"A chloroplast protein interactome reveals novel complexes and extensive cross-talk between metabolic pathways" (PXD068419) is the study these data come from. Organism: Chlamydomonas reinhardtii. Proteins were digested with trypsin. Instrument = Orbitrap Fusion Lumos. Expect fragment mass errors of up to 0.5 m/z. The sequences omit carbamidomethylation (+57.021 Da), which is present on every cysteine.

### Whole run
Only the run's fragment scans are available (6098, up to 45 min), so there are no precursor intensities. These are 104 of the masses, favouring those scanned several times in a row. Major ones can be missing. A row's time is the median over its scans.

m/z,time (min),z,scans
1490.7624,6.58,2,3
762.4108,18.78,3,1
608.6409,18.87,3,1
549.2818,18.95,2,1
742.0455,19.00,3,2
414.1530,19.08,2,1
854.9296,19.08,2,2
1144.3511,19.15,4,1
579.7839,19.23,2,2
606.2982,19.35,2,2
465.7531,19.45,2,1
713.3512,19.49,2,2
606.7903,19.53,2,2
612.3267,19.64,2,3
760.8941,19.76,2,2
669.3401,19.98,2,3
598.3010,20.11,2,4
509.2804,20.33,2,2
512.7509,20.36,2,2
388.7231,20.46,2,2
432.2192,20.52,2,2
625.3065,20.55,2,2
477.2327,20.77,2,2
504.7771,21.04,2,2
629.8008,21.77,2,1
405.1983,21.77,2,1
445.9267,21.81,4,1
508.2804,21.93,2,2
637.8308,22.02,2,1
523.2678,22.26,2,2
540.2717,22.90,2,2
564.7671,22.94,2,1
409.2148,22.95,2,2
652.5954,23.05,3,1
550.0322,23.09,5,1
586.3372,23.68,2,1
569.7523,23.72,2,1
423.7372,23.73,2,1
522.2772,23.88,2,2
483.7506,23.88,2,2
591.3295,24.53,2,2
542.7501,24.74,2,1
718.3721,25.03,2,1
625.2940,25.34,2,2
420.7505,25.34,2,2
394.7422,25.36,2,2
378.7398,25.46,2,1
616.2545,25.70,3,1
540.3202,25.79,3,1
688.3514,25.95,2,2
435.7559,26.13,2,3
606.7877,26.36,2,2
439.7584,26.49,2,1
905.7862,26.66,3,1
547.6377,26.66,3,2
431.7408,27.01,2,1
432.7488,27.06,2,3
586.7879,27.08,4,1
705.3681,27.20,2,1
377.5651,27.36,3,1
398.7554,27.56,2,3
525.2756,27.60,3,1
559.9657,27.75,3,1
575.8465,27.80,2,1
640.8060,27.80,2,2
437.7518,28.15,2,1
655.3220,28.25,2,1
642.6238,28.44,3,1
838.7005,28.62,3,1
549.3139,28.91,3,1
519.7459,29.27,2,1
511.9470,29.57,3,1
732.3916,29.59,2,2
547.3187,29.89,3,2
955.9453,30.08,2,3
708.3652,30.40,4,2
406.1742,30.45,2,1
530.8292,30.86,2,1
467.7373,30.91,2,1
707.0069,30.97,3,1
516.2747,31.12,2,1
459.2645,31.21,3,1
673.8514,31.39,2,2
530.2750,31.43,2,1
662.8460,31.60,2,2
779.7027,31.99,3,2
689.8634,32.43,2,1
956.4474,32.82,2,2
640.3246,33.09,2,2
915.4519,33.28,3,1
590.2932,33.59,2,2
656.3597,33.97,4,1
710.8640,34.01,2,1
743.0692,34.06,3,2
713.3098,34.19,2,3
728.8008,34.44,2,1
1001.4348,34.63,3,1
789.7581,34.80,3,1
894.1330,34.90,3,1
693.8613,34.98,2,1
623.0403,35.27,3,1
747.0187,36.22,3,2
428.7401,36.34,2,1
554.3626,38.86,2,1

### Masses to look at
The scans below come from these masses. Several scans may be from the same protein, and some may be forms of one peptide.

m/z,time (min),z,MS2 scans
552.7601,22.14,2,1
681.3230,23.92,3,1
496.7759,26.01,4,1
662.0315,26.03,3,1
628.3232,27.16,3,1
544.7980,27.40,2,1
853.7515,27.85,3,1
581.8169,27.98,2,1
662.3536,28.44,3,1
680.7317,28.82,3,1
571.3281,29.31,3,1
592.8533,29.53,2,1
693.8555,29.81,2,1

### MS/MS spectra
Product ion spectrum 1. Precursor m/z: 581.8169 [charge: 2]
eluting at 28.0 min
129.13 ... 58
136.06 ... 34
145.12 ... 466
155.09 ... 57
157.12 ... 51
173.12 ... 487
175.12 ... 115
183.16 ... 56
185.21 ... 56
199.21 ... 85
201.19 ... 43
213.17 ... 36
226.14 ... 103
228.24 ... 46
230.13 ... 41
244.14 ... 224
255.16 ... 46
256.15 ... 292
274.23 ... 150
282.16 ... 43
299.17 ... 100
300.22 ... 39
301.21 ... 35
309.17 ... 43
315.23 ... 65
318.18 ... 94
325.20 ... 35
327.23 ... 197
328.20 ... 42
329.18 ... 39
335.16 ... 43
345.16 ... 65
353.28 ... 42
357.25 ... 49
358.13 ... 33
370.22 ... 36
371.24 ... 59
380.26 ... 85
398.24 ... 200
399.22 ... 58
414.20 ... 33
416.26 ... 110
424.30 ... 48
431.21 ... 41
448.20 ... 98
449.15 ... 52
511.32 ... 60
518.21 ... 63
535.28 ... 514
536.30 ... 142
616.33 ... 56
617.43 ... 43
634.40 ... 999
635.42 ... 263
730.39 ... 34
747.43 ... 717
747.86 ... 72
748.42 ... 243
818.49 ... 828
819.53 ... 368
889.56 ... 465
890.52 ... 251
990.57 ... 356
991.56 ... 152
Annotated peaks:
634.40: y5
818.49: y7
747.43: y6
535.28: y4
173.12: b2
145.12: a2
889.56: y8
819.53: y7 isotope
990.57: y9
256.15: b3-H2O
635.42: y5 isotope
890.52: y8 isotope
398.24: b5-H2O
327.23: b4-H2O
991.56: y9 isotope
274.23: b3
536.30: y4 isotope
175.12: y1
416.26: b5
448.20: y3
345.16: b4
518.21: y4-NH3
511.32: b6-H2O
399.22: b5-H2O isotope
155.09: b2-H2O
616.33: y5-H2O
157.12: y1-H2O
335.16: y2
431.21: y3-NH3
730.39: y6-NH3
First choice: TATAAIVSLCR
How sure: very high
Could also be: none in contention
Protein: Peptidase M11 gametolysin domain-containing protein (CHLRE_03g144564v5, A8J363)

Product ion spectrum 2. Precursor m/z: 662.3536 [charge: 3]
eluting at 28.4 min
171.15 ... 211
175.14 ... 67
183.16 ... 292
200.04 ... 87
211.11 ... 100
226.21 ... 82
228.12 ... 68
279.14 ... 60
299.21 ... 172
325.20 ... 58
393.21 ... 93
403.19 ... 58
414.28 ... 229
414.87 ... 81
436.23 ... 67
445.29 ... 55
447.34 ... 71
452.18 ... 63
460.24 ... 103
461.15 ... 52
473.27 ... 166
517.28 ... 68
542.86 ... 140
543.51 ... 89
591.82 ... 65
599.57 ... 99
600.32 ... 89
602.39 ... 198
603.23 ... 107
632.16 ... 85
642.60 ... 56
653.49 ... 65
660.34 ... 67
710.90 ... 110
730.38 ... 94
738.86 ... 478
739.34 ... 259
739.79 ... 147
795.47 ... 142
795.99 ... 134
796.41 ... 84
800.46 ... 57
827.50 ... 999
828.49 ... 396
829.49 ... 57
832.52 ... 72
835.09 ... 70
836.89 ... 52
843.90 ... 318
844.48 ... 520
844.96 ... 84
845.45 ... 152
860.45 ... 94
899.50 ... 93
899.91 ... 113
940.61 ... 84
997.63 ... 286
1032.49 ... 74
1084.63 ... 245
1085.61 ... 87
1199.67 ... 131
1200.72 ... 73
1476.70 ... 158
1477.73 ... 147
Annotated peaks:
827.50: y7
738.86: y14 2+
828.49: y7 isotope
843.90: y16 2+
997.63: y9
1084.63: y10
414.28: y7 2+
171.15: b2
602.39: y5
299.21: b3
473.27: y4
1476.70: y14
1477.73: y14 isotope
795.47: y15 2+
542.86: y10 2+
1199.67: y11
730.38: y6
1085.61: y10 isotope
940.61: y8
1200.72: y11 isotope
835.09: y16-H2O 2+
175.14: y1
First choice: VAQPLGGYDSGLPKELNAR
How sure: very high
Could also be: none in contention
Protein: Peptidase M11 gametolysin domain-containing protein (CHLRE_03g144564v5, A8J363)

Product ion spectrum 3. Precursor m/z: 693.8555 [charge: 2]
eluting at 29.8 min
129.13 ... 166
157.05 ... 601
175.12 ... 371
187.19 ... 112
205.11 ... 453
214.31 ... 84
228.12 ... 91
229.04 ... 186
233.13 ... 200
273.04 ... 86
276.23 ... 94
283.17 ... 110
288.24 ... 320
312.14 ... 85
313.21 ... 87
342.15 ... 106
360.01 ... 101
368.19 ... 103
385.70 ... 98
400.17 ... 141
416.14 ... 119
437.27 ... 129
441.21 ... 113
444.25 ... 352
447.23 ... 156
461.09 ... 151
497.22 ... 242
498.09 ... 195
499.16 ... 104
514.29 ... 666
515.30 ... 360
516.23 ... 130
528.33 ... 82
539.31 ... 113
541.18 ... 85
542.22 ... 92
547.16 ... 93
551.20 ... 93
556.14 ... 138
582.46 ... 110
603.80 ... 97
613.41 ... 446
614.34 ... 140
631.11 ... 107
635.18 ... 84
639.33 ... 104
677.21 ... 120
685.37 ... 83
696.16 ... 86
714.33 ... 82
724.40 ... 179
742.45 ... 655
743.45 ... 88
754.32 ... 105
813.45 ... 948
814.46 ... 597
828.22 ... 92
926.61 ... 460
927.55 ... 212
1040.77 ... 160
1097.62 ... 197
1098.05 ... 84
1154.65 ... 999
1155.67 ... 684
Annotated peaks:
1154.65: y11
813.45: y7
1155.67: y11 isotope
514.29: y4
742.45: y6
157.05: y1-H2O
814.46: y7 isotope
926.61: y8
205.11: a2
613.41: y5
175.12: y1
444.25: b5-NH3
288.24: y2
927.55: y8 isotope
233.13: b2
1097.62: y10
724.40: y6-H2O
461.09: b5
614.34: y5 isotope
743.45: y6 isotope
First choice: TMGGNLAEVPELR
How sure: very high
Could also be: none in contention
Protein: dihydroxy-acid dehydratase (CHLRE_03g206600v5, A8IX80)

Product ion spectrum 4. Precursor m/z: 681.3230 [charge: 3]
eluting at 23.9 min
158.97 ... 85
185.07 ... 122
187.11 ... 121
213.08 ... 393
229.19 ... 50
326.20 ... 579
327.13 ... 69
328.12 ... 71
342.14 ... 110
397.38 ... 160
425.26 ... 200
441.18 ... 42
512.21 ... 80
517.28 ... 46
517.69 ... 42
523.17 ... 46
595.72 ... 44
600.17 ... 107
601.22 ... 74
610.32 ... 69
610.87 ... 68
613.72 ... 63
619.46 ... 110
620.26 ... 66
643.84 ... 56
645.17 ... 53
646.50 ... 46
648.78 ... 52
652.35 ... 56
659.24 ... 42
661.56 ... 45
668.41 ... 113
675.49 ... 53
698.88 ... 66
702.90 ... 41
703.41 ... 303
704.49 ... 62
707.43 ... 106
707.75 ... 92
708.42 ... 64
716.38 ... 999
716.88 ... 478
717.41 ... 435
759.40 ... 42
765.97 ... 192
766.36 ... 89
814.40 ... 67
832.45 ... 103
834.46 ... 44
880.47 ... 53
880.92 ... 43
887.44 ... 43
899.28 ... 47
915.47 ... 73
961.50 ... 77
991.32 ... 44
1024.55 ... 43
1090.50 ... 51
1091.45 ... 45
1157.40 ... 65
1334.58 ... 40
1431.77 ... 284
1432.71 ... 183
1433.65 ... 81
Annotated peaks:
716.38: y13 2+
703.41: y7
1431.77: y13
765.97: y14 2+
1432.71: y13 isotope
187.11: b2
619.46: y17 3+
707.43: y13-H2O 2+
832.45: y8
158.97: a2
512.21: b5
961.50: y9
610.32: y11 2+
814.40: y8-H2O
698.88: b13 2+
704.49: y7 isotope
1090.50: y10
646.50: y6
517.28: y5
1334.58: y12
First choice: ADPDLVPDEEEEGEGGKKK
How sure: very high
Could also be: none in contention
Protein: Uncharacterized protein (CHLRE_09g389150v5, A0A2K3DDM6)

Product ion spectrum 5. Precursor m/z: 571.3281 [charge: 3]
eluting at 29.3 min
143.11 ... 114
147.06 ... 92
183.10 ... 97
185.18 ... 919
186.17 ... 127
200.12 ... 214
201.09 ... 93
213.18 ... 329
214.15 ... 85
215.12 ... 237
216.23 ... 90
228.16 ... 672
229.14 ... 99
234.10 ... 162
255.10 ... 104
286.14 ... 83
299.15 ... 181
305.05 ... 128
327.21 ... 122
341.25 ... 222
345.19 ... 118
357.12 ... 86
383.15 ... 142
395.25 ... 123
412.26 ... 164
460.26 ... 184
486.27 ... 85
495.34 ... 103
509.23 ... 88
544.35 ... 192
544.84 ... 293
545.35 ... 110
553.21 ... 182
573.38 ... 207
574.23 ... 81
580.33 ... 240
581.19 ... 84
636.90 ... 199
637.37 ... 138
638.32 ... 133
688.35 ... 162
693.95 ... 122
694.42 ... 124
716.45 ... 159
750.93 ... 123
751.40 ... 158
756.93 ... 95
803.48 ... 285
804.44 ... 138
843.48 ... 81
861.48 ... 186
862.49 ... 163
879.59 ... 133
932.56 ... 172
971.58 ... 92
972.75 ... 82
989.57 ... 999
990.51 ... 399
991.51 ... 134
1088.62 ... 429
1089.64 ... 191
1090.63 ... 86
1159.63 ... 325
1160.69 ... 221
Annotated peaks:
989.57: y9
185.18: a2
1088.62: y10
990.51: y9 isotope
213.18: b2
1159.63: y11
544.84: y10 2+
803.48: y7
580.33: y11 2+
1160.69: y11 isotope
636.90: y12 2+
544.35: y4
1089.64: y10 isotope
932.56: y8
716.45: y6
804.44: y7 isotope
693.95: y13 2+
495.34: y9 2+
147.06: y1
971.58: y9-H2O
First choice: LVLNIAVGESGDRLQK
How sure: very high
Could also be: none in contention
Protein: Uncharacterized protein (CHLRE_01g027000v5, A8HQ81)

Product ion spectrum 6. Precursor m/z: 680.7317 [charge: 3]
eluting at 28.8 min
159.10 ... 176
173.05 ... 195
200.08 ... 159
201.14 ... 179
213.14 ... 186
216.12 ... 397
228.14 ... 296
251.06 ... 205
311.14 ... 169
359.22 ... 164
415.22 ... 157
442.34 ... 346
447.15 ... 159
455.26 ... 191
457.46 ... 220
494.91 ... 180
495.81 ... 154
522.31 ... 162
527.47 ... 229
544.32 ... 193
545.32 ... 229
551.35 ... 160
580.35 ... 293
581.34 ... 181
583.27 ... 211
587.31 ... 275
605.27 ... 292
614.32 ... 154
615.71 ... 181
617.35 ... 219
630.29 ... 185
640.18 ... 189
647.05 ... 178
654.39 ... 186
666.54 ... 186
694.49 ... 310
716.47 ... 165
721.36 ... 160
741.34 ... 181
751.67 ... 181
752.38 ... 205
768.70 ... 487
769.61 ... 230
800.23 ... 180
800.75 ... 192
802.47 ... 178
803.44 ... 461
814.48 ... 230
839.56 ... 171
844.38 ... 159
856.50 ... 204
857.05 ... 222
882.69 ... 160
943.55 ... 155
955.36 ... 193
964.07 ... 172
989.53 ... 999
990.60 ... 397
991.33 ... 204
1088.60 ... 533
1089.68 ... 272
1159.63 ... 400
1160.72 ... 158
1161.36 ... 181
Relative to scan 5, the neutral mass is about 328.21 Da heavier. Recurring here: scan 5's y4, y6, y7, y9, y10, y11 and y11 2+.
Annotated peaks:
989.53: y9
1088.60: y10
768.70: b7
803.44: y7
1159.63: y11
990.60: y9 isotope
442.34: b4
580.35: y11 2+
1089.68: y10 isotope
769.61: b7 isotope
856.50: y16 2+
544.32: y4
800.23: y15 2+
201.14: b2
964.07: y18 2+
716.47: y6
1160.72: y11 isotope
First choice: ISKLVLNIAVGESGDRLQK
How sure: very high
Could also be: none in contention
Protein: Uncharacterized protein (CHLRE_01g027000v5, A8HQ81)

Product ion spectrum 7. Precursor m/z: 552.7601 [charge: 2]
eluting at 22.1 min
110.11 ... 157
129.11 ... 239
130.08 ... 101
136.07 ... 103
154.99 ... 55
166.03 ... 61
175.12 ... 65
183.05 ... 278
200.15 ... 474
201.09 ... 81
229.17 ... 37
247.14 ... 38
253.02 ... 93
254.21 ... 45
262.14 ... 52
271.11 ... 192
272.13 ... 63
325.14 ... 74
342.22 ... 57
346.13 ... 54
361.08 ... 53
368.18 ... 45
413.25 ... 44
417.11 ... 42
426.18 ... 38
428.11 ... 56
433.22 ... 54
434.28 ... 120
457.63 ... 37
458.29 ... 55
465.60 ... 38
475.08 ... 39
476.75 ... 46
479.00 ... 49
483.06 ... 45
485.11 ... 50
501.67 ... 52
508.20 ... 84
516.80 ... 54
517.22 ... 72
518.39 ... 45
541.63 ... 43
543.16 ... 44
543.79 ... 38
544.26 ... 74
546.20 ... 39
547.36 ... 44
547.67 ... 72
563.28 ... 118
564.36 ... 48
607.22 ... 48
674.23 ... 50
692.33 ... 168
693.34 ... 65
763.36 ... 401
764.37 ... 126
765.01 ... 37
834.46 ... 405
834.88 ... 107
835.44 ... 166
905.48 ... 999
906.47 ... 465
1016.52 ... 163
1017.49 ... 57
Annotated peaks:
905.48: y9
200.15: b2
906.47: y9 isotope
834.46: y8
763.36: y7
183.05: b2-NH3
271.11: b3
692.33: y6
1016.52: y10-NH3
764.37: y7 isotope
434.28: y4
563.28: y5
253.02: b3-H2O
325.14: b4-NH3
693.34: y6 isotope
175.12: y1
342.22: b4
1017.49: y10-NH3 isotope
564.36: y5 isotope
413.25: b5
546.20: y5-NH3
543.79: p-H2O 2+
First choice: AQAAAEEAGMR
How sure: very high
Could also be: none in contention
Protein: Uncharacterized protein (CHLRE_06g255100v5, A0A2K3DMB8)

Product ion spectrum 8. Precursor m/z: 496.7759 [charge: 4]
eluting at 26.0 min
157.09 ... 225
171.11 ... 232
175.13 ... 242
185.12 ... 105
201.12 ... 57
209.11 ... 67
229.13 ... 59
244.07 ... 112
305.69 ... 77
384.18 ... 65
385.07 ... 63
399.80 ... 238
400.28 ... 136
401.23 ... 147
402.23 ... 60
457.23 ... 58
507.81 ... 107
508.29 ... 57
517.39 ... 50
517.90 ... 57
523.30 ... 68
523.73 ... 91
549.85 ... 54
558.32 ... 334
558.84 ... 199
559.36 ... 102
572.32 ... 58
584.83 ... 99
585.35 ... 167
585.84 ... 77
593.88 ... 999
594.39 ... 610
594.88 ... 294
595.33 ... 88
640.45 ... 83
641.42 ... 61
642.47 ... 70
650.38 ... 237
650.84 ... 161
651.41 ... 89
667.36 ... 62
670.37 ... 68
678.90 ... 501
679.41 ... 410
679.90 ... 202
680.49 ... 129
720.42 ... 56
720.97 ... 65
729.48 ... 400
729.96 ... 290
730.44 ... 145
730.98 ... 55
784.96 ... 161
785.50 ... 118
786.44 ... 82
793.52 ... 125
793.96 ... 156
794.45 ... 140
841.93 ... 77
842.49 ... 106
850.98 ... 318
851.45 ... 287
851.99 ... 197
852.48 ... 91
Annotated peaks:
593.88: y10 2+ or b12 2+
678.90: y12 2+
729.48: y13 2+
558.32: y9 2+
850.98: y15 2+
175.13: y1
399.80: y6 2+ or b8 2+
650.38: y11 2+
171.11: b2
157.09: y1-H2O
401.23: y3
793.52: y14 2+
507.81: y8 2+
584.83: b12-H2O 2+ or y10-H2O 2+
642.47: y5
384.18: y3-NH3
667.36: b7-H2O
457.23: y7 2+
201.12: y3 2+
First choice: VAIDQTGIATTDRLKPER
How sure: very high
Could also be: none in contention
Protein: Peptidase M11 gametolysin domain-containing protein (CHLRE_03g144564v5, A8J363)

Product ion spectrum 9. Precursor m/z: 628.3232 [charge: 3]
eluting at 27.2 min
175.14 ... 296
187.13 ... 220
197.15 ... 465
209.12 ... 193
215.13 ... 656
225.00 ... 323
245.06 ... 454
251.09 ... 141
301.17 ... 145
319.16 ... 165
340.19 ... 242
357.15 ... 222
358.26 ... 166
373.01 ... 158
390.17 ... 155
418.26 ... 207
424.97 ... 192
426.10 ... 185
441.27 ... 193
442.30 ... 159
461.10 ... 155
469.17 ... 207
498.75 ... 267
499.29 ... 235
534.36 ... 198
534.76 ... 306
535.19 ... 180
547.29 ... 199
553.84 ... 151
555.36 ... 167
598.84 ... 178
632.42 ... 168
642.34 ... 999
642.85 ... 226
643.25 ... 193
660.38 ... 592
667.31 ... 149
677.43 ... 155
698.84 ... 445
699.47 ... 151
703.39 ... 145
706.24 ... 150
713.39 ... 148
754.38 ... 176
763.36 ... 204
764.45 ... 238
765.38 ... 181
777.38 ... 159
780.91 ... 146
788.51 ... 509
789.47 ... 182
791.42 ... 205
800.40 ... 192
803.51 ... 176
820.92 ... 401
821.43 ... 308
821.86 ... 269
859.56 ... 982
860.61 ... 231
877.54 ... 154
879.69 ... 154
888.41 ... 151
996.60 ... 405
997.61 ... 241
Annotated peaks:
642.34: y12 2+
859.56: y8
215.13: a2
660.38: y6
788.51: y7
698.84: y13 2+
996.60: y9
820.92: y15 2+
534.76: y10 2+
175.14: y1
498.75: y9 2+
340.19: b3-H2O
997.61: y9 isotope
860.61: y8 isotope
418.26: y4
469.17: b4-H2O
763.36: y14 2+
547.29: y5
789.47: y7 isotope
598.84: y11 2+
877.54: y16 2+
First choice: ELDELSEAHAKLEATAR
How sure: very high
Could also be: none in contention
Protein: Uncharacterized protein (CHLRE_06g255100v5, A0A2K3DMB8)

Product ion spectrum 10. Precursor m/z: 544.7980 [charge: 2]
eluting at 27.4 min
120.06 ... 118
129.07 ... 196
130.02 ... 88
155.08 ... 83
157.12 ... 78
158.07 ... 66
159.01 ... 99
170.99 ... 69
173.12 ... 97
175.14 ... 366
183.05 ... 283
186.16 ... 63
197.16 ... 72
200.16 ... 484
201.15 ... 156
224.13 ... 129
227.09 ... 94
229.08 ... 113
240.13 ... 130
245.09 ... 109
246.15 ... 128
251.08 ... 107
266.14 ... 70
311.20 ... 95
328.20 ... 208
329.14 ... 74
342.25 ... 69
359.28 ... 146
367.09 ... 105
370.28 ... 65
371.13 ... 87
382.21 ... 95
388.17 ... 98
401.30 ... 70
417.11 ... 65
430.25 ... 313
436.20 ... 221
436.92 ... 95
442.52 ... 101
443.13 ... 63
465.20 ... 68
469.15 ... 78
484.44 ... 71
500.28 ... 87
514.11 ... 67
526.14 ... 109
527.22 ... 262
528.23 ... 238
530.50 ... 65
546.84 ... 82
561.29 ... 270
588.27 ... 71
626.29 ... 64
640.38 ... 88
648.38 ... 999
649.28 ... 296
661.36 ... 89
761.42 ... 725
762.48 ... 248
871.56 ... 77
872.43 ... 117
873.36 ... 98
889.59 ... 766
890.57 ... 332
Annotated peaks:
648.38: y6
889.59: y8
761.42: y7
200.16: b2
175.14: y1
890.57: y8 isotope
430.25: y4
649.28: y6 isotope
183.05: b2-NH3
561.29: y5
762.48: y7 isotope
328.20: b3
359.28: y3
246.15: y2
311.20: b3-NH3
500.28: a5 or y9-H2O 2+
157.12: y1-H2O
871.56: y8-H2O
342.25: y3-NH3
First choice: AQQLSMALAR
How sure: very high
Could also be: none in contention
Protein: Uncharacterized protein (CHLRE_06g255100v5, A0A2K3DMB8)

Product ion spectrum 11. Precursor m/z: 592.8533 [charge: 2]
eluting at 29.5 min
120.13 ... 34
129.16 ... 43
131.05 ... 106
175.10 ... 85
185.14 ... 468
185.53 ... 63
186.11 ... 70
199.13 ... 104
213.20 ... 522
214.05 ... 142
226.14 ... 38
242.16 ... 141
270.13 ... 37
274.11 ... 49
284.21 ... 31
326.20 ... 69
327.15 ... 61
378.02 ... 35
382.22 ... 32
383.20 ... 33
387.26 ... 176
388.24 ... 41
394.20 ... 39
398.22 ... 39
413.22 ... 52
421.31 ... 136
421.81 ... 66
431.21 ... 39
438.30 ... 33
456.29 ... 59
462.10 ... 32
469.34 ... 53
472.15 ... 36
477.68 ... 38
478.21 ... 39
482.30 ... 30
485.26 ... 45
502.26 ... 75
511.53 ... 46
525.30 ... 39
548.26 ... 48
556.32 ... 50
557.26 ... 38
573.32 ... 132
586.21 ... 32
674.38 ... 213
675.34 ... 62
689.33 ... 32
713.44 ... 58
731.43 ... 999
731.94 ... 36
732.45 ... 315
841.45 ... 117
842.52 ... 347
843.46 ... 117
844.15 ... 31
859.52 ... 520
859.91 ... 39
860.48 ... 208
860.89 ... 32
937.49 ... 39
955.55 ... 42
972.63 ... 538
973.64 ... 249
Annotated peaks:
731.43: y7
972.63: y9
213.20: b2
859.52: y8
185.14: a2
973.64: y9 isotope
674.38: y6
387.26: y3
421.31: y8-H2O 2+
573.32: y5
841.45: y8-H2O
175.10: y1
502.26: y4
326.20: b3
675.34: y6 isotope
713.44: y7-H2O
556.32: y5-NH3
274.11: y2
485.26: y4-NH3
955.55: y9-NH3
388.24: y3 isotope
First choice: VLLQGTADLVR
How sure: very high
Could also be: none in contention
Protein: Uncharacterized protein (CHLRE_09g389150v5, A0A2K3DDM6)

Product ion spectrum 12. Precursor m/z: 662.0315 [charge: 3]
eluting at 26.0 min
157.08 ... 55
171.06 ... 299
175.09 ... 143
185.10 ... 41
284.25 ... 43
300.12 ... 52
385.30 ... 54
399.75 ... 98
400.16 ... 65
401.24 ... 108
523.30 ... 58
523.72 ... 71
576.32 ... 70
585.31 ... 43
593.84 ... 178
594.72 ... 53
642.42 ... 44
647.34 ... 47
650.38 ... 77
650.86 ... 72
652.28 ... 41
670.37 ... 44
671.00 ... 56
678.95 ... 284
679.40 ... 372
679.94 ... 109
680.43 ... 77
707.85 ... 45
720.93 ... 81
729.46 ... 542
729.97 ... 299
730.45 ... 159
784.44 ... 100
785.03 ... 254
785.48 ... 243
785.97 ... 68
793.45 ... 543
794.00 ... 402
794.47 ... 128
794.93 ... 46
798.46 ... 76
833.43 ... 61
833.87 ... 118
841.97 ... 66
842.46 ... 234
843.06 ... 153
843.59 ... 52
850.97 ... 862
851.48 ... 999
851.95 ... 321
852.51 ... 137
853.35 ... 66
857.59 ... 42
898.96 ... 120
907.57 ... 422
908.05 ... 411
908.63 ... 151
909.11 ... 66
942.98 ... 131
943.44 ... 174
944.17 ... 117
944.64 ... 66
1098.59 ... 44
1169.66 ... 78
The same neutral mass as scan 8, at another charge and at about the same time. Shared peaks include scan 8's y1, y3, y5, y11 2+, y12 2+, y13 2+, y14 2+ and y15 2+.
Annotated peaks:
850.97: y15 2+
793.45: y14 2+
729.46: y13 2+
907.57: y16 2+
171.06: b2
678.95: y12 2+
593.84: y10 2+ or b12 2+
943.44: y17 2+
175.09: y1
898.96: y16-NH3 2+ or y16-H2O 2+
401.24: y3
399.75: y6 2+ or b8 2+
650.38: y11 2+
841.97: y15-H2O 2+
157.08: y1-H2O
642.42: y5
1098.59: y9-NH3
284.25: b3
First choice: VAIDQTGIATTDRLKPER
How sure: very high
Could also be: none in contention
Protein: Peptidase M11 gametolysin domain-containing protein (CHLRE_03g144564v5, A8J363)

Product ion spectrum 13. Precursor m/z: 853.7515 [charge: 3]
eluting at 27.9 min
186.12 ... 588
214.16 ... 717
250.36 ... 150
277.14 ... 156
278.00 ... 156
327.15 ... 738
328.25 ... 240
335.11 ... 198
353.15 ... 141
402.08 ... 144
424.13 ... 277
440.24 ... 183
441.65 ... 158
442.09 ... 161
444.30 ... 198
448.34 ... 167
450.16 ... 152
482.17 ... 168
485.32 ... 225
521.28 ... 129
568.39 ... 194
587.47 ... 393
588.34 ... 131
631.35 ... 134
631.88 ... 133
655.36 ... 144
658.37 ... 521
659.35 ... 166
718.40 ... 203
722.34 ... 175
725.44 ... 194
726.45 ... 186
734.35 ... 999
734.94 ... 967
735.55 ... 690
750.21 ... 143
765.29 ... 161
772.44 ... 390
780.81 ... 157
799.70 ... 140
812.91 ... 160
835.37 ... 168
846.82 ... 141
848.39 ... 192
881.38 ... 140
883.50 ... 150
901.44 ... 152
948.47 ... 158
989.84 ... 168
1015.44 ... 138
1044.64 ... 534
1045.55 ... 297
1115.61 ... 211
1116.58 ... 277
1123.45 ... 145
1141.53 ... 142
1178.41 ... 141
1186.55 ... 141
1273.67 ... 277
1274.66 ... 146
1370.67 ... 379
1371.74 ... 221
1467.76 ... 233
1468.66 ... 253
Annotated peaks:
734.35: y16 2+
327.15: b3
214.16: b2
186.12: a2
1044.64: y11
658.37: y7
587.47: y6
772.44: y8
1370.67: y15
1045.55: y11 isotope
1273.67: y14
1468.66: y16 isotope
1467.76: y16
1371.74: y15 isotope
1115.61: y12
725.44: y16-H2O 2+
568.39: b5
440.24: b4
659.35: y7 isotope
883.50: y9-NH3
1274.66: y14 isotope
655.36: b6
1186.55: y13
1015.44: b20 2+
588.34: y6 isotope
First choice: NVILQSCYNPPSAAGSQNAGANAVR
How sure: very high
Could also be: none in contention
Protein: FAS1 domain-containing protein (CHLRE_09g393450v5, A0A2K3DDB9)

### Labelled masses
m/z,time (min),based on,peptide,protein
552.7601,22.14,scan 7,AQAAAEEAGMR,Uncharacterized protein (A0A2K3DMB8)
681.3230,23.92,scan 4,ADPDLVPDEEEEGEGGKKK,Uncharacterized protein (A0A2K3DDM6)
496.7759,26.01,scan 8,VAIDQTGIATTDRLKPER,Peptidase M11 gametolysin domain-containing protein (A8J363)
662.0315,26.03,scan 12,VAIDQTGIATTDRLKPER,Peptidase M11 gametolysin domain-containing protein (A8J363)
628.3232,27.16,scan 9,ELDELSEAHAKLEATAR,Uncharacterized protein (A0A2K3DMB8)
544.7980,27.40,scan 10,AQQLSMALAR,Uncharacterized protein (A0A2K3DMB8)
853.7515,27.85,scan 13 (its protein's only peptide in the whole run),NVILQSCYNPPSAAGSQNAGANAVR,FAS1 domain-containing protein (A0A2K3DDB9) (rests on one peptide)
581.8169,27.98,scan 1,TATAAIVSLCR,Peptidase M11 gametolysin domain-containing protein (A8J363)
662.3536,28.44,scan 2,VAQPLGGYDSGLPKELNAR,Peptidase M11 gametolysin domain-containing protein (A8J363)
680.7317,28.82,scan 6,ISKLVLNIAVGESGDRLQK,Uncharacterized protein (A8HQ81)
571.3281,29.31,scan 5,LVLNIAVGESGDRLQK,Uncharacterized protein (A8HQ81)
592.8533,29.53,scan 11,VLLQGTADLVR,Uncharacterized protein (A0A2K3DDM6)
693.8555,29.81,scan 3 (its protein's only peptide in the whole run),TMGGNLAEVPELR,dihydroxy-acid dehydratase (A8IX80) (rests on one peptide)

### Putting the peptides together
- Scans 1, 2, 8 and 12: 3 peptides of Peptidase M11 gametolysin domain-containing protein (CHLRE_03g144564v5, A8J363). These scans cover residues 525-542, 550-568 and 642-652 of its 756 residues.
- Scans 4 and 11: 2 peptides of Uncharacterized protein (CHLRE_09g389150v5, A0A2K3DDM6). These scans cover residues 449-459 and 530-548 of its 1287 residues.
- Scans 5 and 6: 2 peptides of Uncharacterized protein (CHLRE_01g027000v5, A8HQ81). These scans cover residues 14-32 of its 178 residues.
- Scans 7, 9 and 10: 3 peptides of Uncharacterized protein (CHLRE_06g255100v5, A0A2K3DMB8). These scans cover residues 241-250, 272-282 and 531-547 of its 917 residues.